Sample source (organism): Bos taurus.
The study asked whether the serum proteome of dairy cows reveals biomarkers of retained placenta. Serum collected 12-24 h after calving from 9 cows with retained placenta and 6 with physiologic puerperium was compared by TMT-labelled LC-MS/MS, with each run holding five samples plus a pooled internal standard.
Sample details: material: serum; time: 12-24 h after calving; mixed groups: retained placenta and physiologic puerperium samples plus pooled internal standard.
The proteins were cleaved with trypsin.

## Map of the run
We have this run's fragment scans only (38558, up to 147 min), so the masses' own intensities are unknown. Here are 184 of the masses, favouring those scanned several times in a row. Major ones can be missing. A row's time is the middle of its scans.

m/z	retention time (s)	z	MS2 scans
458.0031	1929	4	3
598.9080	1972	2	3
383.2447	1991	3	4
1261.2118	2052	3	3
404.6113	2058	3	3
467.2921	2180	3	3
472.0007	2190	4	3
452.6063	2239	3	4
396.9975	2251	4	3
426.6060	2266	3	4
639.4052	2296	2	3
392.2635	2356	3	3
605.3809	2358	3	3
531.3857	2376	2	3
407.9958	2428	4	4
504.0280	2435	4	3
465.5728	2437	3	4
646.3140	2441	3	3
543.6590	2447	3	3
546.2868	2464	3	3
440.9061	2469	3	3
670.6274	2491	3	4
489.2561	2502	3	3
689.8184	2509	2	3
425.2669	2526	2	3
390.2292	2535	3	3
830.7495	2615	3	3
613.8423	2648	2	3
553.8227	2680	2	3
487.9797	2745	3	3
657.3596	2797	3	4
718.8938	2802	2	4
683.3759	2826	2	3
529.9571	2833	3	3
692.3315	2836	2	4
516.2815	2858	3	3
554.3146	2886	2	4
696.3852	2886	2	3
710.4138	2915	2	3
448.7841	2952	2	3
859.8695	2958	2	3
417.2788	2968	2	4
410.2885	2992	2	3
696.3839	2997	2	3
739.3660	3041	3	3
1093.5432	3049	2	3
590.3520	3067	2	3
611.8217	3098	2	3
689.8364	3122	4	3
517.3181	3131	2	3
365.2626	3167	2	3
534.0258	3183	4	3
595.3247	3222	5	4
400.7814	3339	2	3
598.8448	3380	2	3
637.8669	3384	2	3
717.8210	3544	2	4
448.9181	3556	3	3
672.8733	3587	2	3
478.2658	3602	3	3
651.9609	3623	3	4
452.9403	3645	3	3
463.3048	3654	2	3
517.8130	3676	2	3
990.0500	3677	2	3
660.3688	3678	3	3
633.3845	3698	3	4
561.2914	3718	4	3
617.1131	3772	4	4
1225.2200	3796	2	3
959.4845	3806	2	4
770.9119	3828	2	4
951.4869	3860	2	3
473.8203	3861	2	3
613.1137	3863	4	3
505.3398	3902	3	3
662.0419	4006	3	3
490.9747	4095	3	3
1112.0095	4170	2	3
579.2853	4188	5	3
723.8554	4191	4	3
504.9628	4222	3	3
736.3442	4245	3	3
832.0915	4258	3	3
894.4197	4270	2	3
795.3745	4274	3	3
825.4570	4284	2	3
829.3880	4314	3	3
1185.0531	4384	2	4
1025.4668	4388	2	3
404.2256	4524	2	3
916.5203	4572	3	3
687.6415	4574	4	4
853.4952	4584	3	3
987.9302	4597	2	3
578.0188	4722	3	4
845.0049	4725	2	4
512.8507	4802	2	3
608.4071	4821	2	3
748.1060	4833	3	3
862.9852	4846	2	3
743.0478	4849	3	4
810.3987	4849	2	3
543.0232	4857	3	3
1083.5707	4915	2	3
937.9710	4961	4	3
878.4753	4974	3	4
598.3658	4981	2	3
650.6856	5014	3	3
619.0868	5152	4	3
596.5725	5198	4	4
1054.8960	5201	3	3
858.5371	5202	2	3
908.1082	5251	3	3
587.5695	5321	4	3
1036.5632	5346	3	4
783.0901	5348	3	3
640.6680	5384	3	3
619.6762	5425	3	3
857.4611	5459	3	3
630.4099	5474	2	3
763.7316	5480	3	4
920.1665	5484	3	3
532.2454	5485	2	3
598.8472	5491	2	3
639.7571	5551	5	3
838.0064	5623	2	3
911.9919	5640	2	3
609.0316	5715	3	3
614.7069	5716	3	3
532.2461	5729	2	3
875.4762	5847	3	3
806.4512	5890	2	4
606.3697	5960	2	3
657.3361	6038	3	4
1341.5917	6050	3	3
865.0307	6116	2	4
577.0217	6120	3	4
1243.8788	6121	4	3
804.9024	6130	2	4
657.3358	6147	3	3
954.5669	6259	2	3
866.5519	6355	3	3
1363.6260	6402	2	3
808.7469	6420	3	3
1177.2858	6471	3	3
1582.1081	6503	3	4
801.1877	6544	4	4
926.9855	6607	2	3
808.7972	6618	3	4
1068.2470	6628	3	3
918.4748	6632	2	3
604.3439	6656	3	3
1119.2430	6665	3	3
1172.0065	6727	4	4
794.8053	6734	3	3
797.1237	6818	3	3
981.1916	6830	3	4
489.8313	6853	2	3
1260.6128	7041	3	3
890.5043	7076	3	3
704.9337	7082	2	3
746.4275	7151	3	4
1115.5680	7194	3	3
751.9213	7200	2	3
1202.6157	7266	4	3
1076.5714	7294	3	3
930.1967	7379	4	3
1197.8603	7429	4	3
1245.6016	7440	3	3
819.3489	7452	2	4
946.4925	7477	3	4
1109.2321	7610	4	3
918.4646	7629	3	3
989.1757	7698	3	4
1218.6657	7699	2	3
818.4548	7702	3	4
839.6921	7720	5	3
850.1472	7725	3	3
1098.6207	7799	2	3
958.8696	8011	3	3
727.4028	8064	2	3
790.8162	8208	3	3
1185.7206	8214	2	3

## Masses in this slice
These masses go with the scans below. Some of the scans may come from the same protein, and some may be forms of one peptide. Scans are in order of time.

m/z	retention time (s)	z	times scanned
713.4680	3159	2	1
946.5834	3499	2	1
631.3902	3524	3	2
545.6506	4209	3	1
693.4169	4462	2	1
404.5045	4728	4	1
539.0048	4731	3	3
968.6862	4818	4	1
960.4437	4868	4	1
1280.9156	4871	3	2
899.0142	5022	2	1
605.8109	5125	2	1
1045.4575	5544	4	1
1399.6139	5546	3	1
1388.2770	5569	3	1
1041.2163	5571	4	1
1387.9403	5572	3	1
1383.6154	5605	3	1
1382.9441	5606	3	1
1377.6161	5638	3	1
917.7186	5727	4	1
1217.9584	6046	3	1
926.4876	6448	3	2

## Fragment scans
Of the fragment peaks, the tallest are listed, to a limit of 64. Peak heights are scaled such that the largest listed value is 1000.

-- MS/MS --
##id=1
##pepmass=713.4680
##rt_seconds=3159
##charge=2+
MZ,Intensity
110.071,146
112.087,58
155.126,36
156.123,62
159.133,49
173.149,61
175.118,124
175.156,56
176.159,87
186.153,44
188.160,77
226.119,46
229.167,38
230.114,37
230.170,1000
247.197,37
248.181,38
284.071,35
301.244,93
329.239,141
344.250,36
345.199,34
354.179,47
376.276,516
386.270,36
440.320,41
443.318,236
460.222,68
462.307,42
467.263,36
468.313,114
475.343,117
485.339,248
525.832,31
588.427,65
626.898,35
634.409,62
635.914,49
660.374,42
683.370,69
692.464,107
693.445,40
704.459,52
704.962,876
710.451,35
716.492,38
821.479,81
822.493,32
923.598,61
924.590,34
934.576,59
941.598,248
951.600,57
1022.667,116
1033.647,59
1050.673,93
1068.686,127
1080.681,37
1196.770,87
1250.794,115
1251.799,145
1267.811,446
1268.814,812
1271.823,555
Rank 1: (+229.16)-VRPQQLVK(+229.16)
How sure: 0.99
Other possibilities: -
Peak annotations:
* 230.170 = intact tag
* 704.962 = prec-NH3²⁺
* 376.276 = y1
* 485.339 = b2
* 941.598 = y6
* 329.239 = b1
* 475.343 = y2
* 1022.667 = a7
* 468.313 = b2-NH3
* 301.244 = a1
* 1050.673 = b7
* 821.479 = b5-NH3
* 588.427 = y3
* 923.598 = a6
* 1033.647 = b7-NH3
* 934.576 = b6-NH3
* 112.087 = immonium R-NH3
* 951.600 = b6
* 704.459 = prec-H2O²⁺
* 354.179 = internal PQQ
* 716.492 = y4
* 1080.681 = y7-NH3
* 467.263 = internal PQQL
* 710.451 = b4
* 525.832 = b7²⁺

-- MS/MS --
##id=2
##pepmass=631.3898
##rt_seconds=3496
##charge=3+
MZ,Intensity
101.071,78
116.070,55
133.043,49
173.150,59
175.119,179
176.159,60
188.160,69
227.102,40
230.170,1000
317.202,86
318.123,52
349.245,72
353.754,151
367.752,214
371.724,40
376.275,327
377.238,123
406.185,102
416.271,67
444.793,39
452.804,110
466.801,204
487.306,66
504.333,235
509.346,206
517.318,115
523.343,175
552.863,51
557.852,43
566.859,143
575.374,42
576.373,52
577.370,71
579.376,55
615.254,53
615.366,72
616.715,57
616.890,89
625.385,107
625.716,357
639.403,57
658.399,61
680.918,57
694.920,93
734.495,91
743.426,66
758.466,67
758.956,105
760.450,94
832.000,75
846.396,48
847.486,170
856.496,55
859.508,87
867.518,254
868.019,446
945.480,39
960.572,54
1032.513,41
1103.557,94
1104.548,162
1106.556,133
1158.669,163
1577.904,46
Rank 1: (+229.16)-FK(+229.16)PTLSQQQK(+229.16)
How sure: 0.99
Other possibilities: -
Peak annotations:
* 230.170 = intact tag
* 625.716 = prec-NH3³⁺
* 376.275 = y1
* 504.333 = y2
* 367.752 = b2²⁺
* 466.801 = b4²⁺
* 523.343 = b5²⁺
* 847.486 = y5
* 1158.669 = y8
* 566.859 = b6²⁺
* 377.238 = b1
* 625.385 = prec-H2O³⁺
* 760.450 = y4
* 694.920 = b8²⁺
* 734.495 = b2
* 101.071 = immonium Q
* 349.245 = a1
* 615.366 = y3-NH3
* 758.466 = y9²⁺
* 487.306 = y2-NH3
* 743.426 = y4-NH3
* 960.572 = y6
* 557.852 = b6-H2O²⁺

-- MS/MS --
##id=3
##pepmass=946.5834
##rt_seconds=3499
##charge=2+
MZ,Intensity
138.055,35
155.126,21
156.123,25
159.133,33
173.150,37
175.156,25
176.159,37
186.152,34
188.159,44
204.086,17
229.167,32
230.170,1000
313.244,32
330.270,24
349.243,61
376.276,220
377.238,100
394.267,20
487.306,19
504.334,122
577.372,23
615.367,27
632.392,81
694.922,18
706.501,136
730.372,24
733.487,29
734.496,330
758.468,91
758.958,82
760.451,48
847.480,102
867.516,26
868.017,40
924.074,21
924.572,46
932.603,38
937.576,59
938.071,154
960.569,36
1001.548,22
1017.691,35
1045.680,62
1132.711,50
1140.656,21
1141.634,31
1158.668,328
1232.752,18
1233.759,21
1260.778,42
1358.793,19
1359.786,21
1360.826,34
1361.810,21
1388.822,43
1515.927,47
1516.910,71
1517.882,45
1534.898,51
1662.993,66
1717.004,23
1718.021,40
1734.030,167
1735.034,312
The same neutral mass as scan 2, in a different charge state and at about the same time. Recurring here: scan 2's b8²⁺, y1, y2, y4, y5, y6, y8 and y9²⁺.
Rank 1: (+229.16)-FK(+229.16)PTLSQQQK(+229.16)
How sure: 0.99
Other possibilities: -
Peak annotations:
* 230.170 = intact tag
* 734.496 = b2
* 1158.668 = y8
* 376.276 = y1
* 938.071 = prec-NH3²⁺
* 706.501 = a2
* 504.334 = y2
* 847.480 = y5
* 377.238 = b1
* 758.468 = y9²⁺
* 632.392 = y3
* 1045.680 = b5
* 349.243 = a1
* 937.576 = prec-H2O²⁺
* 1132.711 = b6
* 760.451 = y4
* 1515.927 = y9
* 1388.822 = b8
* 1260.778 = b7
* 932.603 = b4
* 960.569 = y6
* 1017.691 = a5
* 1360.826 = a8
* 1141.634 = y8-NH3
* 615.367 = y3-NH3
* 1140.656 = y8-H2O
* 487.306 = y2-NH3
* 694.922 = b8²⁺

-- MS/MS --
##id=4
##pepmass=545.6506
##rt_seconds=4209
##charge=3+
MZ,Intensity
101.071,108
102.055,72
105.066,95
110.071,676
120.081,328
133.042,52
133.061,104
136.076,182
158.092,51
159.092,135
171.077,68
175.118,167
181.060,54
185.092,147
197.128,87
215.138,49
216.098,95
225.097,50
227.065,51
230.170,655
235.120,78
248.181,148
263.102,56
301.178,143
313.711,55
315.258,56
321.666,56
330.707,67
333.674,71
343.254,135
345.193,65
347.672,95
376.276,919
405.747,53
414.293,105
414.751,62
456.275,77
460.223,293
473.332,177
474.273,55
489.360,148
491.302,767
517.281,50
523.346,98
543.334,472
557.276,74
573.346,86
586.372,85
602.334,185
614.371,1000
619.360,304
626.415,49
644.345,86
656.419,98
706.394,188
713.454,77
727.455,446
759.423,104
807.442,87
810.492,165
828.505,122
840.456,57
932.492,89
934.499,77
Rank 1: (+229.16)-LAEALTTSQN(+0.98)K(+229.16)
How sure: 0.99
Other possibilities: -
Peak annotations:
* 614.371 = b4
* 376.276 = y1
* 491.302 = y2
* 230.170 = intact tag
* 543.334 = b3
* 727.455 = b5
* 619.360 = y3
* 706.394 = y4
* 602.334 = y3-NH3
* 810.492 = b6-H2O
* 343.254 = b1
* 828.505 = b6
* 101.071 = immonium Q
* 414.293 = b2
* 216.098 = internal SQ
* 807.442 = y5
* 197.128 = internal LT-H2O
* 102.055 = immonium E
* 315.258 = a1
* 474.273 = y2-NH3
* 215.138 = internal LT

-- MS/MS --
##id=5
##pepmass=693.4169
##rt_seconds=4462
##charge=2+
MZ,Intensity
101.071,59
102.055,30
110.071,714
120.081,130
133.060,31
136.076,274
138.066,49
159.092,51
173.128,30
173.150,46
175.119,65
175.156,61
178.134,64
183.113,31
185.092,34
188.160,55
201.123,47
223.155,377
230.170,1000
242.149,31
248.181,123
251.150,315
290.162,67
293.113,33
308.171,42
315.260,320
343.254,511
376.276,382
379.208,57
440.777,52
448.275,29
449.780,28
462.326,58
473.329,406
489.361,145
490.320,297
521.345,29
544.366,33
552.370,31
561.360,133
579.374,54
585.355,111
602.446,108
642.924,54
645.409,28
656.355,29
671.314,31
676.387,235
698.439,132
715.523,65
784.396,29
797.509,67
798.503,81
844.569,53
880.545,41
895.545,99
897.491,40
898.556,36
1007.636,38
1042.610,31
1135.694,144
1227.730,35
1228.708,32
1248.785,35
Rank 1: HLGAYELLLK(+229.16)
How sure: 0.90
Other possibilities: -
Peak annotations:
* 230.170 = intact tag
* 110.071 = immonium H
* 376.276 = y1
* 223.155 = a2
* 251.150 = b2
* 136.076 = immonium Y
* 489.361 = y2
* 1135.694 = y8
* 602.446 = y3
* 290.162 = b3-H2O
* 715.523 = y4
* 379.208 = b4
* 844.569 = y5
* 308.171 = b3
* 897.491 = b8
* 1007.636 = y6
* 1248.785 = y9
* 242.149 = internal LGA
* 671.314 = b6
* 102.055 = immonium E
* 784.396 = b7

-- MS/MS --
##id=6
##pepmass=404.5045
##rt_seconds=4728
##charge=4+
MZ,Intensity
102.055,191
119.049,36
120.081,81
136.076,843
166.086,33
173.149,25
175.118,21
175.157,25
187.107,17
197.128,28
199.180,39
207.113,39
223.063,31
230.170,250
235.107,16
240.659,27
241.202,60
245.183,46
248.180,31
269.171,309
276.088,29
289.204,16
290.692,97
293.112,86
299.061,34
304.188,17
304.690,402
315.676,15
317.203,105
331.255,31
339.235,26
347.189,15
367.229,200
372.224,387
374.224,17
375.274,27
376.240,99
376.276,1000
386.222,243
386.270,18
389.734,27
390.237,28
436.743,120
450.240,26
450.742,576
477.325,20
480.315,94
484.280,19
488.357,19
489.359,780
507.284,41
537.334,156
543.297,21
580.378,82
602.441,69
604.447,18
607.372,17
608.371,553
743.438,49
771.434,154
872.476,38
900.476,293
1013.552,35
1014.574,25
Relative to scan 5, the neutral mass is about 229.17 Da heavier. The peaks in common include scan 5's y1, y2 and y3. Moved by the same mass: that scan's b2 to 480.315, b3 to 537.334, b4 to 608.371, b6 to 900.476, b7 to 1013.552.
Rank 1: (+229.16)-HLGAYELLLK(+229.16)
How sure: 0.99
Other possibilities: -
Peak annotations:
* 376.276 = y1
* 136.076 = immonium Y
* 489.359 = y2
* 450.742 = b6²⁺
* 608.371 = b4
* 304.690 = b4²⁺
* 269.171 = b3²⁺
* 900.476 = b6
* 230.170 = intact tag
* 386.222 = b5²⁺
* 367.229 = b1
* 102.055 = immonium E
* 537.334 = b3
* 771.434 = b5
* 480.315 = b2
* 293.112 = internal YE
* 580.378 = a4
* 602.441 = y3
* 743.438 = a5
* 245.183 = y2²⁺
* 507.284 = b7²⁺
* 207.113 = internal AY-CO
* 872.476 = a6
* 1013.552 = b7
* 240.659 = b2²⁺
* 339.235 = a1
* 235.107 = internal AY

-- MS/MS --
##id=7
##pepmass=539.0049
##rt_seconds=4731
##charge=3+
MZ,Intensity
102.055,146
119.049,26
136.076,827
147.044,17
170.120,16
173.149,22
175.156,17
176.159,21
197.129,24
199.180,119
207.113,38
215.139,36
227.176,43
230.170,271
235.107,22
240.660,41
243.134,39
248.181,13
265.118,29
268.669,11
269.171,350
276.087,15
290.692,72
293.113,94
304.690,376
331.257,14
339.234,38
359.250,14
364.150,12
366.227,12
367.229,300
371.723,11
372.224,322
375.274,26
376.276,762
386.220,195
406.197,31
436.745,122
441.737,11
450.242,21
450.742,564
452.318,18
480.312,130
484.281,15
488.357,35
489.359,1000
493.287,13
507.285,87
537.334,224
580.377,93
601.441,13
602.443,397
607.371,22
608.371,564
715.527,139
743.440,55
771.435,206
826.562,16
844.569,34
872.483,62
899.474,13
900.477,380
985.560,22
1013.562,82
Same neutral mass as scan 6, at another charge and at about the same time. Recurring here: scan 6's b5²⁺, b6, b6²⁺, b7, b7²⁺, y1, y2 and y3.
Rank 1: (+229.16)-HLGAYELLLK(+229.16)
How sure: 0.99
Other possibilities: -
Peak annotations:
* 489.359 = y2
* 136.076 = immonium Y
* 376.276 = y1
* 450.742 = b6²⁺
* 608.371 = b4
* 602.443 = y3
* 900.477 = b6
* 304.690 = b4²⁺
* 269.171 = b3²⁺
* 367.229 = b1
* 230.170 = intact tag
* 537.334 = b3
* 771.435 = b5
* 386.220 = b5²⁺
* 102.055 = immonium E
* 715.527 = y4
* 480.312 = b2
* 199.180 = internal LL-CO
* 293.113 = internal YE
* 580.377 = a4
* 507.285 = b7²⁺
* 1013.562 = b7
* 872.483 = a6
* 743.440 = a5
* 227.176 = internal LL
* 240.660 = b2²⁺
* 243.134 = internal EL
* 339.234 = a1
* 207.113 = internal AY-CO
* 215.139 = internal EL-CO
* 844.569 = y5
* 406.197 = internal YEL
* 265.118 = internal YE-CO
* 985.560 = a7
* 235.107 = internal AY
* 452.318 = a2
* 826.562 = y5-H2O
* 359.250 = y1-NH3
* 364.150 = internal AYE
* 441.737 = b6-H2O²⁺

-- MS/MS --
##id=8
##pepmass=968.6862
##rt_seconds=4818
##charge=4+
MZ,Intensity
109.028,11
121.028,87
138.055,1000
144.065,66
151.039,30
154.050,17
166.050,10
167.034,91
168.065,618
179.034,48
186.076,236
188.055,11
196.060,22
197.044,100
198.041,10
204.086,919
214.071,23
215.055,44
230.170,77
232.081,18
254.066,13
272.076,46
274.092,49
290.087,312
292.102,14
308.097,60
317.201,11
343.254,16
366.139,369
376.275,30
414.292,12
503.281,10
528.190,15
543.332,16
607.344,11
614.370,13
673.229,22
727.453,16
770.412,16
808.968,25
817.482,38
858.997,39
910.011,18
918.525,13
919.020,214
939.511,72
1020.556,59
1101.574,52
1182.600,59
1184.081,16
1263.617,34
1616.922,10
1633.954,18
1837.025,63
Rank 1: (+229.16)-LAEALTTSQNK(+229.16) carrying about 2238 Da of N-glycan of unsettled composition
How sure: 0.90
Other possibilities: -
Peak annotations:
* 138.055 = oxonium HexNAc fragment
* 204.086 = oxonium HexNAc
* 168.065 = oxonium HexNAc-2H2O
* 366.139 = oxonium HexHexNAc
* 186.076 = oxonium HexNAc-H2O
* 919.020 = Y1²⁺
* 230.170 = intact tag
* 144.065 = oxonium HexNAc fragment
* 1837.025 = Y1
* 1020.556 = Y2²⁺
* 1182.600 = Y4²⁺
* 1101.574 = Y3²⁺
* 274.092 = oxonium NeuAc-H2O
* 817.482 = Y0²⁺
* 376.275 = y1
* 1633.954 = Y0
* 343.254 = b1
* 543.332 = b3
* 727.453 = b5
* 528.190 = oxonium Hex2HexNAc
* 292.102 = oxonium NeuAc
* 614.370 = b4
* 414.292 = b2

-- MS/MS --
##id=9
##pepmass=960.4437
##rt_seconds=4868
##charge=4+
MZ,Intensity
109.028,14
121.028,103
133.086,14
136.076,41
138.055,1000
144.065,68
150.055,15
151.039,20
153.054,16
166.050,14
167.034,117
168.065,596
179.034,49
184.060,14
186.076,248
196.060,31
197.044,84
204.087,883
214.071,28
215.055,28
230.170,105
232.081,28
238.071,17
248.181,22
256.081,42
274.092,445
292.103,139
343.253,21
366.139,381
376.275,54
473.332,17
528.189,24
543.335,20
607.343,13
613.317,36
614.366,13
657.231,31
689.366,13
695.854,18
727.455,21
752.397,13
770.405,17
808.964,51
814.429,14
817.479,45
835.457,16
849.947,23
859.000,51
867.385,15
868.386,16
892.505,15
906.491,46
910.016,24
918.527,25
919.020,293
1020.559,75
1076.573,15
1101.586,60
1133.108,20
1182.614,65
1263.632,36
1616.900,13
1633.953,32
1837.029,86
Rank 1: (+229.16)-LAEALTTSQNK(+229.16) with an N-glycan of about 2205 Da, composition not settled
How sure: 0.90
Other possibilities: -
Peak annotations:
* 138.055 = oxonium HexNAc fragment
* 204.087 = oxonium HexNAc
* 168.065 = oxonium HexNAc-2H2O
* 274.092 = oxonium NeuAc-H2O
* 366.139 = oxonium HexHexNAc
* 919.020 = Y1²⁺
* 186.076 = oxonium HexNAc-H2O
* 292.103 = oxonium NeuAc
* 230.170 = intact tag
* 1837.029 = Y1
* 1020.559 = Y2²⁺
* 144.065 = oxonium HexNAc fragment
* 1182.614 = Y4²⁺
* 1101.586 = Y3²⁺
* 376.275 = y1
* 817.479 = Y0²⁺
* 1263.632 = Y5²⁺
* 1633.953 = Y0
* 657.231 = oxonium HexHexNAcNeuAc
* 528.189 = oxonium Hex2HexNAc
* 343.253 = b1
* 727.455 = b5
* 543.335 = b3
* 614.366 = b4

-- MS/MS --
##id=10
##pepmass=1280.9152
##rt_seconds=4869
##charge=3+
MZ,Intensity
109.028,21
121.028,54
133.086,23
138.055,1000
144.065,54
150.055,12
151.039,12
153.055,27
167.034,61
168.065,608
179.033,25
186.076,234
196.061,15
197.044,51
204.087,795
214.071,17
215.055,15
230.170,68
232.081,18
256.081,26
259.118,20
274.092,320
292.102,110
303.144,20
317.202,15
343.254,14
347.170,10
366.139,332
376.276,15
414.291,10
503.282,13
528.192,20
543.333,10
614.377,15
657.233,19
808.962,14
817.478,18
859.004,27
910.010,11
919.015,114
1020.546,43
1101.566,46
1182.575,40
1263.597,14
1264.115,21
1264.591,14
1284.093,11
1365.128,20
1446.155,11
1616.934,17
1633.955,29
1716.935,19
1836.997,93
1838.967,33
Rank 1: (+229.16)-LAEALTTSQN(+2204.77)K(+229.16) isolated at M+2
How sure: 0.90
Other possibilities: -
Peak annotations:
* 138.055 = oxonium HexNAc fragment
* 204.087 = oxonium HexNAc
* 168.065 = oxonium HexNAc-2H2O
* 366.139 = oxonium HexHexNAc
* 274.092 = oxonium NeuAc-H2O
* 186.076 = oxonium HexNAc-H2O
* 919.015 = Y1²⁺
* 292.102 = oxonium NeuAc
* 230.170 = intact tag
* 144.065 = oxonium HexNAc fragment
* 1020.546 = Y2²⁺
* 1633.955 = Y0
* 528.192 = oxonium Hex2HexNAc
* 657.233 = oxonium HexHexNAcNeuAc
* 817.478 = Y0²⁺
* 376.276 = y1
* 614.377 = b4
* 343.254 = b1
* 543.333 = b3
* 414.291 = b2

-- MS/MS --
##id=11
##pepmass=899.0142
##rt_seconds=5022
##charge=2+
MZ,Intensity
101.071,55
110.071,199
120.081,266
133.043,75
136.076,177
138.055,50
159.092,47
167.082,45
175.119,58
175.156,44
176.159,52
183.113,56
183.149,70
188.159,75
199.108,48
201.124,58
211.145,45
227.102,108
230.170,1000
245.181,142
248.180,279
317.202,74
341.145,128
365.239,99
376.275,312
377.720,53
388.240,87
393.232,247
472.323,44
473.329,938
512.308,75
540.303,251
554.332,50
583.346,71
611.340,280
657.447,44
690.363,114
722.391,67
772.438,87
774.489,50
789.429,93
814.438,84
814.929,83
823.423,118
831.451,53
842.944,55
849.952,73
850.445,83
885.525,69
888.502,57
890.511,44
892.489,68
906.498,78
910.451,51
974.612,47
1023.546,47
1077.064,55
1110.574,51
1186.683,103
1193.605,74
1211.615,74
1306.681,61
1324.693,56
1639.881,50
Rank 1: (+229.16)-YFAPDSLSTIPK(+229.16)
How sure: 0.99
Other possibilities: -
Peak annotations:
* 230.170 = intact tag
* 473.329 = y2
* 376.275 = y1
* 611.340 = b3
* 120.081 = immonium F
* 540.303 = b2
* 393.232 = b1
* 136.076 = immonium Y
* 823.423 = b5
* 1186.683 = y9
* 365.239 = a1
* 512.308 = a2
* 1211.615 = b9
* 1193.605 = b9-H2O
* 583.346 = a3
* 183.149 = internal IP-CO
* 1306.681 = b10-H2O
* 201.124 = internal SL
* 183.113 = internal SL-H2O
* 1324.693 = b10
* 910.451 = b6
* 1110.574 = b8
* 774.489 = y5
* 974.612 = y7
* 1023.546 = b7
* 211.145 = internal IP
* 890.511 = prec-NH3²⁺

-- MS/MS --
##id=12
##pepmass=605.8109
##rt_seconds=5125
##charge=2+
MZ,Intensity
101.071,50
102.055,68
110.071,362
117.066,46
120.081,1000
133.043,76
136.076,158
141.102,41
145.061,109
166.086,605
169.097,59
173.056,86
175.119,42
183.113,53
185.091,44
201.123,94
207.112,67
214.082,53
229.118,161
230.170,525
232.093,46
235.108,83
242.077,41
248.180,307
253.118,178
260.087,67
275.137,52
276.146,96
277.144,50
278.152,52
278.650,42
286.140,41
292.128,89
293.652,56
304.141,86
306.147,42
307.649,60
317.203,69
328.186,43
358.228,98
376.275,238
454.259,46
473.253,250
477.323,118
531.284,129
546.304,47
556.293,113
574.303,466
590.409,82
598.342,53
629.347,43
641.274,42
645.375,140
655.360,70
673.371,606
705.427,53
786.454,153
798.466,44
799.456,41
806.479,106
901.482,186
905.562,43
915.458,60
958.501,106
Rank 1: (+229.16)-QDTVIDGSF
How sure: 0.50
Other possibilities: (+229.16)-QDTVLDGSF (0.50)
Leucine and isoleucine cannot be told apart here.
Peak annotations, assuming the first:
* 120.081 = immonium F
* 673.371 = b4
* 166.086 = y1
* 230.170 = intact tag
* 574.303 = b3
* 473.253 = b2
* 901.482 = b6
* 253.118 = y2
* 229.118 = internal ID
* 786.454 = b5
* 645.375 = a4
* 556.293 = b3-H2O
* 145.061 = internal GS
* 958.501 = b7
* 358.228 = b1
* 201.123 = internal TV
* 292.128 = y3-H2O
* 173.056 = internal DG
* 235.108 = y2-H2O
* 655.360 = b4-H2O
* 260.087 = internal DGS
* 183.113 = internal TV-H2O
* 101.071 = immonium Q
* 546.304 = a3
* 117.066 = internal GS-CO
* 328.186 = internal VID
* 242.077 = internal DGS-H2O
* 286.140 = internal IDG

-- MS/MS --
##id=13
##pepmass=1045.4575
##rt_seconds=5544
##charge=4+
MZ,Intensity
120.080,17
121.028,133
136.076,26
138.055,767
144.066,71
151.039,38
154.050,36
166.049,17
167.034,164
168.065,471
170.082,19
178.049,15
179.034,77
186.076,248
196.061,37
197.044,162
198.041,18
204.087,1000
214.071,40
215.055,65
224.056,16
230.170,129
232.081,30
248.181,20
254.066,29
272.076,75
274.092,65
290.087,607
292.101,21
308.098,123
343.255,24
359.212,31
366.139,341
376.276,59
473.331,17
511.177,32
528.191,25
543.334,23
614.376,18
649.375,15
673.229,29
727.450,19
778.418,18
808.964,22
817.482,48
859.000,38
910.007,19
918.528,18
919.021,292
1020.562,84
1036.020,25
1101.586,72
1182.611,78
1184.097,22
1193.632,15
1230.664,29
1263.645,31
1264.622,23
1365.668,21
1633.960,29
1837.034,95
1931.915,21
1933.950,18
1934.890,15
Rank 1: (+229.16)-LAEALTTSQN(+2544.87)K(+229.16)
How sure: 0.90
Other possibilities: -
Peak annotations:
* 204.087 = oxonium HexNAc
* 138.055 = oxonium HexNAc fragment
* 290.087 = oxonium NeuGc-H2O
* 168.065 = oxonium HexNAc-2H2O
* 366.139 = oxonium HexHexNAc
* 919.021 = Y1²⁺
* 186.076 = oxonium HexNAc-H2O
* 230.170 = intact tag
* 308.098 = oxonium NeuGc
* 1837.034 = Y1
* 1020.562 = Y2²⁺
* 1182.611 = Y4²⁺
* 1101.586 = Y3²⁺
* 144.066 = oxonium HexNAc fragment
* 274.092 = oxonium NeuAc-H2O
* 376.276 = y1
* 817.482 = Y0²⁺
* 1263.645 = Y5²⁺
* 1633.960 = Y0
* 528.191 = oxonium Hex2HexNAc
* 343.255 = b1
* 543.334 = b3
* 292.101 = oxonium NeuAc
* 727.450 = b5
* 614.376 = b4

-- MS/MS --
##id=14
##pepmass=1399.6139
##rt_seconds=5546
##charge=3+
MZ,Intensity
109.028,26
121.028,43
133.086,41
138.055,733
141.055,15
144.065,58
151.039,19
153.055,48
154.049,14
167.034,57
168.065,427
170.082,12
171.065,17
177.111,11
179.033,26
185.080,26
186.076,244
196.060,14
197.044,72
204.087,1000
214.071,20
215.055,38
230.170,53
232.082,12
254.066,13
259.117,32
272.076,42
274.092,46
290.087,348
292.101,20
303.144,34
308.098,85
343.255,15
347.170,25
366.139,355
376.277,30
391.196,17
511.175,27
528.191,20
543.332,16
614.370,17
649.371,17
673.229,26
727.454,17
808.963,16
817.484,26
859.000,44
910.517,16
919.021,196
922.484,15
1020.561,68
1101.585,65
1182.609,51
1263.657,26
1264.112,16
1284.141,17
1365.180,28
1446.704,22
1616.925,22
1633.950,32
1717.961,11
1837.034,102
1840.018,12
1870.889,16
Rank 1: (+229.16)-LAEALTTSQNK(+229.16) with an N-glycan of about 2561 Da, composition not settled, taking the precursor as the M+2 isotope peak
How sure: 0.90
Other possibilities: -
Peak annotations:
* 204.087 = oxonium HexNAc
* 138.055 = oxonium HexNAc fragment
* 168.065 = oxonium HexNAc-2H2O
* 366.139 = oxonium HexHexNAc
* 290.087 = oxonium NeuGc-H2O
* 186.076 = oxonium HexNAc-H2O
* 919.021 = Y1²⁺
* 1837.034 = Y1
* 308.098 = oxonium NeuGc
* 1020.561 = Y2²⁺
* 1101.585 = Y3²⁺
* 144.065 = oxonium HexNAc fragment
* 230.170 = intact tag
* 1182.609 = Y4²⁺
* 1633.950 = Y0
* 376.277 = y1
* 817.484 = Y0²⁺
* 528.191 = oxonium Hex2HexNAc
* 727.454 = b5
* 614.370 = b4
* 543.332 = b3
* 343.255 = b1

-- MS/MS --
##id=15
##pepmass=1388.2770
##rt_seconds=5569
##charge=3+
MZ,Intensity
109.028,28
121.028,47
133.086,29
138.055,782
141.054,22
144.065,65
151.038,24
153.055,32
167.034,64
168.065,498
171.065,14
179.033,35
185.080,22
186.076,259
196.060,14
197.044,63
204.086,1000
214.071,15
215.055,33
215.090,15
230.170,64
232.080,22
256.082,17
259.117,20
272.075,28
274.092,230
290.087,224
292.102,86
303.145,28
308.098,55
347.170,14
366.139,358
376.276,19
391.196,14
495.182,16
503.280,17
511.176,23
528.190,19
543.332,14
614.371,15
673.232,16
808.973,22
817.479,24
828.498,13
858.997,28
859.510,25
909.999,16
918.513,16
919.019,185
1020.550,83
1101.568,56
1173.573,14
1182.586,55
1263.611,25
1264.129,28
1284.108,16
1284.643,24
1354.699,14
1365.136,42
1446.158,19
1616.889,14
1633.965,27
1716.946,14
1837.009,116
Rank 1: (+229.16)-LAEALTTSQN(+2527.86)K(+229.16) isolated at M+1
How sure: 0.90
Other possibilities: -
Peak annotations:
* 204.086 = oxonium HexNAc
* 138.055 = oxonium HexNAc fragment
* 168.065 = oxonium HexNAc-2H2O
* 366.139 = oxonium HexHexNAc
* 186.076 = oxonium HexNAc-H2O
* 274.092 = oxonium NeuAc-H2O
* 290.087 = oxonium NeuGc-H2O
* 919.019 = Y1²⁺
* 1837.009 = Y1
* 292.102 = oxonium NeuAc
* 1020.550 = Y2²⁺
* 144.065 = oxonium HexNAc fragment
* 230.170 = intact tag
* 1101.568 = Y3²⁺
* 308.098 = oxonium NeuGc
* 1633.965 = Y0
* 817.479 = Y0²⁺
* 528.190 = oxonium Hex2HexNAc
* 376.276 = y1
* 614.371 = b4
* 543.332 = b3
* 828.498 = b6

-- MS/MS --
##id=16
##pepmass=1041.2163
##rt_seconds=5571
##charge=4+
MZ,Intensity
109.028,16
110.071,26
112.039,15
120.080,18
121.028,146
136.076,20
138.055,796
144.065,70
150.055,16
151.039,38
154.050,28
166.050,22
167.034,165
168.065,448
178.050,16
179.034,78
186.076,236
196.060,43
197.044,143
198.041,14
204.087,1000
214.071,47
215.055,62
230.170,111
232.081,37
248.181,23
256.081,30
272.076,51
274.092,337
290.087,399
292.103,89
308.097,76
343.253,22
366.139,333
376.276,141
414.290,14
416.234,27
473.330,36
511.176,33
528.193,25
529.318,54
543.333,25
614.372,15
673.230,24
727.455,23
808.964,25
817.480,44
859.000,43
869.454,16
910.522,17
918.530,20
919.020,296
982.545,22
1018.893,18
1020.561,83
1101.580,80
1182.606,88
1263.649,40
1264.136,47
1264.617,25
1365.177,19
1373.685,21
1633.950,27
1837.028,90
Rank 1: (+229.16)-LAEALTTSQNK(+229.16) with an N-glycan of about 2528 Da, composition not settled
How sure: 0.90
Other possibilities: -
Peak annotations:
* 204.087 = oxonium HexNAc
* 138.055 = oxonium HexNAc fragment
* 168.065 = oxonium HexNAc-2H2O
* 290.087 = oxonium NeuGc-H2O
* 274.092 = oxonium NeuAc-H2O
* 366.139 = oxonium HexHexNAc
* 919.020 = Y1²⁺
* 186.076 = oxonium HexNAc-H2O
* 376.276 = y1
* 230.170 = intact tag
* 1837.028 = Y1
* 292.103 = oxonium NeuAc
* 1182.606 = Y4²⁺
* 1020.561 = Y2²⁺
* 1101.580 = Y3²⁺
* 308.097 = oxonium NeuGc
* 144.065 = oxonium HexNAc fragment
* 817.480 = Y0²⁺
* 1263.649 = Y5²⁺
* 1633.950 = Y0
* 543.333 = b3
* 528.193 = oxonium Hex2HexNAc
* 727.455 = b5
* 343.253 = b1
* 614.372 = b4
* 414.290 = b2

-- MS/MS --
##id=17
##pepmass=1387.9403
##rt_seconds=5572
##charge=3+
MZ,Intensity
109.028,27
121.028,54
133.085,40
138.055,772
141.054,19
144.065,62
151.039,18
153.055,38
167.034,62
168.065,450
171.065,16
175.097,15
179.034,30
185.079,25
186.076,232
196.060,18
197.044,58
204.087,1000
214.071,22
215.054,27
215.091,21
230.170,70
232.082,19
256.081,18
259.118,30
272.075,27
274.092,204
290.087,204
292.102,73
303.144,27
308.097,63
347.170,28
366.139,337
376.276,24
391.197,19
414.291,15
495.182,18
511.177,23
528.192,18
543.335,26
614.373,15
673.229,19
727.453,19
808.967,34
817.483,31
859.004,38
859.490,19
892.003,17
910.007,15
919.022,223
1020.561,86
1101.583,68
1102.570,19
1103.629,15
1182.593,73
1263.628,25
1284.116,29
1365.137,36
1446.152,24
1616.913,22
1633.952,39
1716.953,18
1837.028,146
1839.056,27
Rank 1: (+229.16)-LAEALTTSQN(+2527.86)K(+229.16)
How sure: 0.90
Other possibilities: -
Peak annotations:
* 204.087 = oxonium HexNAc
* 138.055 = oxonium HexNAc fragment
* 168.065 = oxonium HexNAc-2H2O
* 366.139 = oxonium HexHexNAc
* 186.076 = oxonium HexNAc-H2O
* 919.022 = Y1²⁺
* 290.087 = oxonium NeuGc-H2O
* 274.092 = oxonium NeuAc-H2O
* 1837.028 = Y1
* 1020.561 = Y2²⁺
* 292.102 = oxonium NeuAc
* 230.170 = intact tag
* 1101.583 = Y3²⁺
* 308.097 = oxonium NeuGc
* 144.065 = oxonium HexNAc fragment
* 1633.952 = Y0
* 817.483 = Y0²⁺
* 543.335 = b3
* 1263.628 = Y5²⁺
* 376.276 = y1
* 727.453 = b5
* 528.192 = oxonium Hex2HexNAc
* 614.373 = b4
* 414.291 = b2

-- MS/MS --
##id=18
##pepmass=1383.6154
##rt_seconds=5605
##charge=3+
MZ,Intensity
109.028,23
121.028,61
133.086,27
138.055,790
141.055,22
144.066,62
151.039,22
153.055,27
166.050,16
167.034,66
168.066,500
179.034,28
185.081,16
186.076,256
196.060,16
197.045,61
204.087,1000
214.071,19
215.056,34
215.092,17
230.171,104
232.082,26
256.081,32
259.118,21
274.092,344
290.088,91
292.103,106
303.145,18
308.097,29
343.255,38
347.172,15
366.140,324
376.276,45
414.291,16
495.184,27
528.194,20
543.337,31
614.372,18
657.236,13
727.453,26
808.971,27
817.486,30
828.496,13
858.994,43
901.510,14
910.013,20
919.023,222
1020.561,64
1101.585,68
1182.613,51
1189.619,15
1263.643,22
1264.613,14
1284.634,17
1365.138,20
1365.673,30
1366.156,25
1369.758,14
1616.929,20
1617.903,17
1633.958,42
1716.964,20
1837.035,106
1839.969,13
Rank 1: (+229.16)-LAEALTTSQNK(+229.16), glycosylated (about 2515 Da of glycan, composition uncertain)
How sure: 0.90
Other possibilities: -
Peak annotations:
* 204.087 = oxonium HexNAc
* 138.055 = oxonium HexNAc fragment
* 168.066 = oxonium HexNAc-2H2O
* 366.140 = oxonium HexHexNAc
* 186.076 = oxonium HexNAc-H2O
* 919.023 = Y1²⁺
* 1837.035 = Y1
* 230.171 = intact tag
* 1101.585 = Y3²⁺
* 1020.561 = Y2²⁺
* 144.066 = oxonium HexNAc fragment
* 1182.613 = Y4²⁺
* 376.276 = y1
* 1633.958 = Y0
* 343.255 = b1
* 543.337 = b3
* 817.486 = Y0²⁺
* 727.453 = b5
* 1263.643 = Y5²⁺
* 528.194 = oxonium Hex2HexNAc
* 614.372 = b4
* 414.291 = b2
* 828.496 = b6

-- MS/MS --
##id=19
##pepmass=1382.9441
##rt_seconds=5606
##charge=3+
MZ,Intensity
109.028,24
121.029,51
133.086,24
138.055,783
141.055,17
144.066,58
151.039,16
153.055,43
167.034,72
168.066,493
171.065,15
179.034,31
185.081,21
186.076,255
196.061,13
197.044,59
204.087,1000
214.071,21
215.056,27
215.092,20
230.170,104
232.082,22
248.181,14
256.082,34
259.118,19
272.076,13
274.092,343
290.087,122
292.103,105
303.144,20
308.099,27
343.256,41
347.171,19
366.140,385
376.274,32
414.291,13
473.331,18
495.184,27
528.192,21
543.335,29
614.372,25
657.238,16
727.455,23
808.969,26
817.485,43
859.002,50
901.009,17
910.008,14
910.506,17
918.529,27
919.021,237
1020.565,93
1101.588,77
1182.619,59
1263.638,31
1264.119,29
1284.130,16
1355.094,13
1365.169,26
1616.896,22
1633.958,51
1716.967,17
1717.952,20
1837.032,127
Rank 1: (+229.16)-LAEALTTSQN(+2511.86)K(+229.16) isolated at M+1
How sure: 0.90
Other possibilities: -
Peak annotations:
* 204.087 = oxonium HexNAc
* 138.055 = oxonium HexNAc fragment
* 168.066 = oxonium HexNAc-2H2O
* 366.140 = oxonium HexHexNAc
* 274.092 = oxonium NeuAc-H2O
* 186.076 = oxonium HexNAc-H2O
* 919.021 = Y1²⁺
* 1837.032 = Y1
* 290.087 = oxonium NeuGc-H2O
* 292.103 = oxonium NeuAc
* 230.170 = intact tag
* 1020.565 = Y2²⁺
* 1101.588 = Y3²⁺
* 1182.619 = Y4²⁺
* 144.066 = oxonium HexNAc fragment
* 1633.958 = Y0
* 817.485 = Y0²⁺
* 343.256 = b1
* 376.274 = y1
* 1263.638 = Y5²⁺
* 543.335 = b3
* 308.099 = oxonium NeuGc
* 614.372 = b4
* 727.455 = b5
* 528.192 = oxonium Hex2HexNAc
* 657.238 = oxonium HexHexNAcNeuAc
* 414.291 = b2

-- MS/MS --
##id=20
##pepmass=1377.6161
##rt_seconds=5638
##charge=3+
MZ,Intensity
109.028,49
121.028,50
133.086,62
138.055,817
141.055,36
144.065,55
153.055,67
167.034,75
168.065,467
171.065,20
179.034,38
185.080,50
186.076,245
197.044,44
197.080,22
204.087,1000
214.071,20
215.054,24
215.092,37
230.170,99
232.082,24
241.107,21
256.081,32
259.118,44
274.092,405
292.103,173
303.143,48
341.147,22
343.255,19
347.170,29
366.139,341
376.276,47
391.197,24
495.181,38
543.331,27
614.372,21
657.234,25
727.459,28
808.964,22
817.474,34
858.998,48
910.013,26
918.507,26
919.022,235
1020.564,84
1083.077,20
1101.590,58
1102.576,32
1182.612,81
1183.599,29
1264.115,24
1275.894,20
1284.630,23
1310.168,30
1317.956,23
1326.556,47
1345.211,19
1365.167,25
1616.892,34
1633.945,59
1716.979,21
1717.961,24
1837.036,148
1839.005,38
Rank 1: (+229.16)-LAEALTTSQN(+2495.87)K(+229.16) isolated at M+1
How sure: 0.90
Other possibilities: -
Peak annotations:
* 204.087 = oxonium HexNAc
* 138.055 = oxonium HexNAc fragment
* 168.065 = oxonium HexNAc-2H2O
* 274.092 = oxonium NeuAc-H2O
* 366.139 = oxonium HexHexNAc
* 186.076 = oxonium HexNAc-H2O
* 919.022 = Y1²⁺
* 292.103 = oxonium NeuAc
* 1837.036 = Y1
* 230.170 = intact tag
* 1020.564 = Y2²⁺
* 1182.612 = Y4²⁺
* 1633.945 = Y0
* 1101.590 = Y3²⁺
* 144.065 = oxonium HexNAc fragment
* 376.276 = y1
* 817.474 = Y0²⁺
* 727.459 = b5
* 543.331 = b3
* 657.234 = oxonium HexHexNAcNeuAc
* 614.372 = b4
* 343.255 = b1

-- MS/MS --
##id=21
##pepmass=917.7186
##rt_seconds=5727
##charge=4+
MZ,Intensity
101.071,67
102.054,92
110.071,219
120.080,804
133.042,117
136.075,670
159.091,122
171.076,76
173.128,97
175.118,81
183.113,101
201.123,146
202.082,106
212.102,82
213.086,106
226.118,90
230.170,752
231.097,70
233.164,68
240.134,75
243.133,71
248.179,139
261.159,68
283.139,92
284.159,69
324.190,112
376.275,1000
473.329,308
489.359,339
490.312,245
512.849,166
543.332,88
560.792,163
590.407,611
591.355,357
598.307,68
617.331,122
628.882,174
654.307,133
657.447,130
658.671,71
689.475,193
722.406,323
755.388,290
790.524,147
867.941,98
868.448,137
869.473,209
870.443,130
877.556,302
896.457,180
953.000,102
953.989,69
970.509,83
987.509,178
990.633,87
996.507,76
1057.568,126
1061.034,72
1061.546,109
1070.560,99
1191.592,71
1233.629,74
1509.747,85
Rank 1: (+229.16)-HLQM(+15.99)DIHIFEPQGISFLETESTFMTNK(+229.16)
How sure: 0.98
Other possibilities: -
Peak annotations:
* 376.275 = y1
* 120.080 = immonium F
* 230.170 = intact tag
* 591.355 = y3
* 722.406 = y4
* 755.388 = b10²⁺
* 490.312 = y2
* 110.071 = immonium H
* 869.473 = y5
* 896.457 = b13²⁺
* 987.509 = b15-H2O²⁺
* 560.792 = b7²⁺
* 201.123 = internal IS
* 868.448 = b12²⁺ isotope
* 870.443 = b5
* 1057.568 = y7
* 617.331 = b8²⁺
* 1061.546 = b16-NH3²⁺
* 213.086 = internal ET-H2O
* 953.000 = b14²⁺
* 183.113 = internal IS-H2O
* 867.941 = b12²⁺
* 173.128 = internal IS-CO
* 283.139 = internal PQG
* 102.054 = immonium E
* 226.118 = internal PQ
* 1509.747 = b10
* 970.509 = y6
* 996.507 = b15²⁺
* 1061.034 = b16-H2O²⁺
* 243.133 = internal LE
* 231.097 = internal ET
* 261.159 = internal IF
* 233.164 = internal IF-CO
* 101.071 = immonium Q

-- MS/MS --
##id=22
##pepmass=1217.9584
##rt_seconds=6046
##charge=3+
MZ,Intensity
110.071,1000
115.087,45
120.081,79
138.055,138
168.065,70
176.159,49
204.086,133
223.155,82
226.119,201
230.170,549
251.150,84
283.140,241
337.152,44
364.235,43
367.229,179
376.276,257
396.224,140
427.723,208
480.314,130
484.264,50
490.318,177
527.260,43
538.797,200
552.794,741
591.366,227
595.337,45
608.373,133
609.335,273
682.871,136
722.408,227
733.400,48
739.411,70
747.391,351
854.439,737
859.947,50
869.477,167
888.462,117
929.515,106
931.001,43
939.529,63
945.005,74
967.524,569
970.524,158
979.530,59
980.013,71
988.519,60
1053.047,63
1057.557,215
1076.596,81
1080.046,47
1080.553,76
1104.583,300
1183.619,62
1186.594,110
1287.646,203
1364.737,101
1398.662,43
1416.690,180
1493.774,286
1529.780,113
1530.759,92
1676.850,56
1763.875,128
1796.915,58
Compared with scan 21, the neutral mass is about 15.99 Da lighter. The peaks in common include scan 21's y1, y2, y3, y4, y5, y6 and y7. Shifted by that mass, divided by the ion's charge: that scan's b5 to 854.439, b7²⁺ to 552.794, b8²⁺ to 609.335, b10 to 1493.774, b10²⁺ to 747.391.
Rank 1: (+229.16)-HLQMDIHIFEPQGISFLETESTFMTNK(+229.16)
How sure: 0.99
Other possibilities: -
Peak annotations:
* 110.071 = immonium H
* 552.794 = b7²⁺
* 854.439 = b5
* 967.524 = b6
* 230.170 = intact tag
* 747.391 = b10²⁺
* 1104.583 = b7
* 1493.774 = b10
* 609.335 = b8²⁺
* 376.276 = y1
* 283.140 = internal PQG
* 591.366 = y3
* 722.408 = y4
* 1057.557 = y7
* 427.723 = b5²⁺
* 1287.646 = y9
* 226.119 = internal PQ
* 1416.690 = y10
* 367.229 = b1
* 490.318 = y2
* 869.477 = y5
* 970.524 = y6
* 396.224 = internal PQGI
* 682.871 = b9²⁺
* 608.373 = b3
* 480.314 = b2
* 1763.875 = y13
* 888.462 = b13²⁺
* 1529.780 = y11
* 1186.594 = y8
* 1364.737 = b9
* 251.150 = internal IH
* 223.155 = internal IH-CO
* 120.081 = immonium F
* 1080.553 = y17²⁺ isotope
* 945.005 = b14²⁺
* 980.013 = b15-NH3²⁺
* 739.411 = b4
* 939.529 = a6
* 1053.047 = b16-H2O²⁺
* 988.519 = b15²⁺
* 1676.850 = y12
* 859.947 = b12²⁺
* 484.264 = b6²⁺
* 1080.046 = y17²⁺
* 527.260 = internal HIFE
* 364.235 = internal IHI

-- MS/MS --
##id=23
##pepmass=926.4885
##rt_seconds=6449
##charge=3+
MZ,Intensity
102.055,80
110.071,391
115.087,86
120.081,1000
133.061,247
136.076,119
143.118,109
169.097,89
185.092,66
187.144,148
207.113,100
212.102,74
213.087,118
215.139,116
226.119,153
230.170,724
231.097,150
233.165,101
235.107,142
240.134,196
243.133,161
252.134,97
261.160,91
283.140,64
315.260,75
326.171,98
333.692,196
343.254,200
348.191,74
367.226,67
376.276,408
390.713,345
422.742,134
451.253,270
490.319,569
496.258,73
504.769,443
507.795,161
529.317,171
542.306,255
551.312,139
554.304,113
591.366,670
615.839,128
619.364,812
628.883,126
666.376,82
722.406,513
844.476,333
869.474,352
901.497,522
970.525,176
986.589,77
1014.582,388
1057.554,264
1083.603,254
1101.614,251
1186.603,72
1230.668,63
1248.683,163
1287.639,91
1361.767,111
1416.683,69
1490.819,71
Relative to scan 22, the neutral mass is about 874.41 Da lighter. Shared peaks include scan 22's y3, y4, y5, y6, y7, y8, y9 and y10. Moved by the same mass: scan 22's b9 to 490.319 (b2 here), b10 to 619.364 (b3 here).
Rank 1: (+229.16)-IFEPQGISFLETESTFMTNK(+229.16)
How sure: 0.99
Other possibilities: -
Peak annotations:
* 120.081 = immonium F
* 619.364 = b3
* 230.170 = intact tag
* 591.366 = y3
* 490.319 = b2
* 901.497 = b6
* 722.406 = y4
* 376.276 = y1
* 1014.582 = b7
* 869.474 = y5
* 844.476 = b5
* 1057.554 = y7
* 1083.603 = b8-H2O
* 1101.614 = b8
* 343.254 = b1
* 970.525 = y6
* 1248.683 = b9
* 243.133 = internal LE
* 226.119 = internal PQ
* 231.097 = internal ET
* 235.107 = internal SF
* 213.087 = internal ET-H2O
* 215.139 = internal LE-CO
* 1361.767 = b10
* 233.165 = internal FL-CO
* 207.113 = internal SF-CO
* 1287.639 = y9
* 261.160 = internal FL
* 102.055 = immonium E
* 986.589 = a7
* 315.260 = a1
* 348.191 = internal ISF
* 1186.603 = y8
* 1490.819 = b11
* 1416.683 = y10
* 283.140 = internal PQG
* 1230.668 = b9-H2O

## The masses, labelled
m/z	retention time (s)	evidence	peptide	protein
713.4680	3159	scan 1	(+229.16)-VRPQQLVK(+229.16)	ITIH4
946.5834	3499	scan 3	(+229.16)-FK(+229.16)PTLSQQQK(+229.16)	ITIH4
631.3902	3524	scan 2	(+229.16)-FK(+229.16)PTLSQQQK(+229.16)	ITIH4
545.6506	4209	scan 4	(+229.16)-LAEALTTSQN(+0.98)K(+229.16)	ITIH4
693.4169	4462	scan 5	HLGAYELLLK(+229.16)	ITIH4
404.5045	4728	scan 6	(+229.16)-HLGAYELLLK(+229.16)	ITIH4
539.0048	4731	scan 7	(+229.16)-HLGAYELLLK(+229.16)	ITIH4
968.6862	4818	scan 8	(+229.16)-LAEALTTSQNK(+229.16) with an N-glycan of about 2238 Da, composition not settled	ITIH4
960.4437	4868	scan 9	(+229.16)-LAEALTTSQNK(+229.16) plus an N-glycan near 2205 Da; its composition is open	ITIH4
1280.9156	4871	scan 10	(+229.16)-LAEALTTSQN(+2204.77)K(+229.16) isolated at M+2	ITIH4
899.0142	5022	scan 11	(+229.16)-YFAPDSLSTIPK(+229.16)	ITIH4
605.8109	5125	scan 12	(+229.16)-QDTVIDGSF (I or L uncertain)	ITIH4
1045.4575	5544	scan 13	(+229.16)-LAEALTTSQN(+2544.87)K(+229.16)	ITIH4
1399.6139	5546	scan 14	(+229.16)-LAEALTTSQNK(+229.16) with an N-glycan of about 2561 Da, composition not settled, taking the precursor as the M+2 isotope peak	ITIH4
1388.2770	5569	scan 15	(+229.16)-LAEALTTSQN(+2527.86)K(+229.16) isolated at M+1	ITIH4
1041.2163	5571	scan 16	(+229.16)-LAEALTTSQNK(+229.16) carrying about 2528 Da of N-glycan of unsettled composition	ITIH4
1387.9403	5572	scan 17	(+229.16)-LAEALTTSQN(+2527.86)K(+229.16)	ITIH4
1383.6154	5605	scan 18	(+229.16)-LAEALTTSQNK(+229.16), glycosylated (about 2515 Da of glycan, composition uncertain)	ITIH4
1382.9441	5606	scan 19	(+229.16)-LAEALTTSQN(+2511.86)K(+229.16) isolated at M+1	ITIH4
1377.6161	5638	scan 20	(+229.16)-LAEALTTSQN(+2495.87)K(+229.16) isolated at M+1	ITIH4
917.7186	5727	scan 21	(+229.16)-HLQM(+15.99)DIHIFEPQGISFLETESTFMTNK(+229.16)	ITIH4
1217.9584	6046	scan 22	(+229.16)-HLQMDIHIFEPQGISFLETESTFMTNK(+229.16)	ITIH4
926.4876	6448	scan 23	(+229.16)-IFEPQGISFLETESTFMTNK(+229.16)	ITIH4

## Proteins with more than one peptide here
- Scans 1, 2, 3, 4, 5, 6, 7, 8, 9, 10, 11, 12, 13, 14, 15, 16, 17, 18, 19, 20, 21, 22 and 23: 8 peptides of Inter-alpha-trypsin inhibitor heavy chain H4 (ITIH4, Q3T052). These scans cover residues 154-209, 216-225, 230-238 and 263-274 of its 916 residues.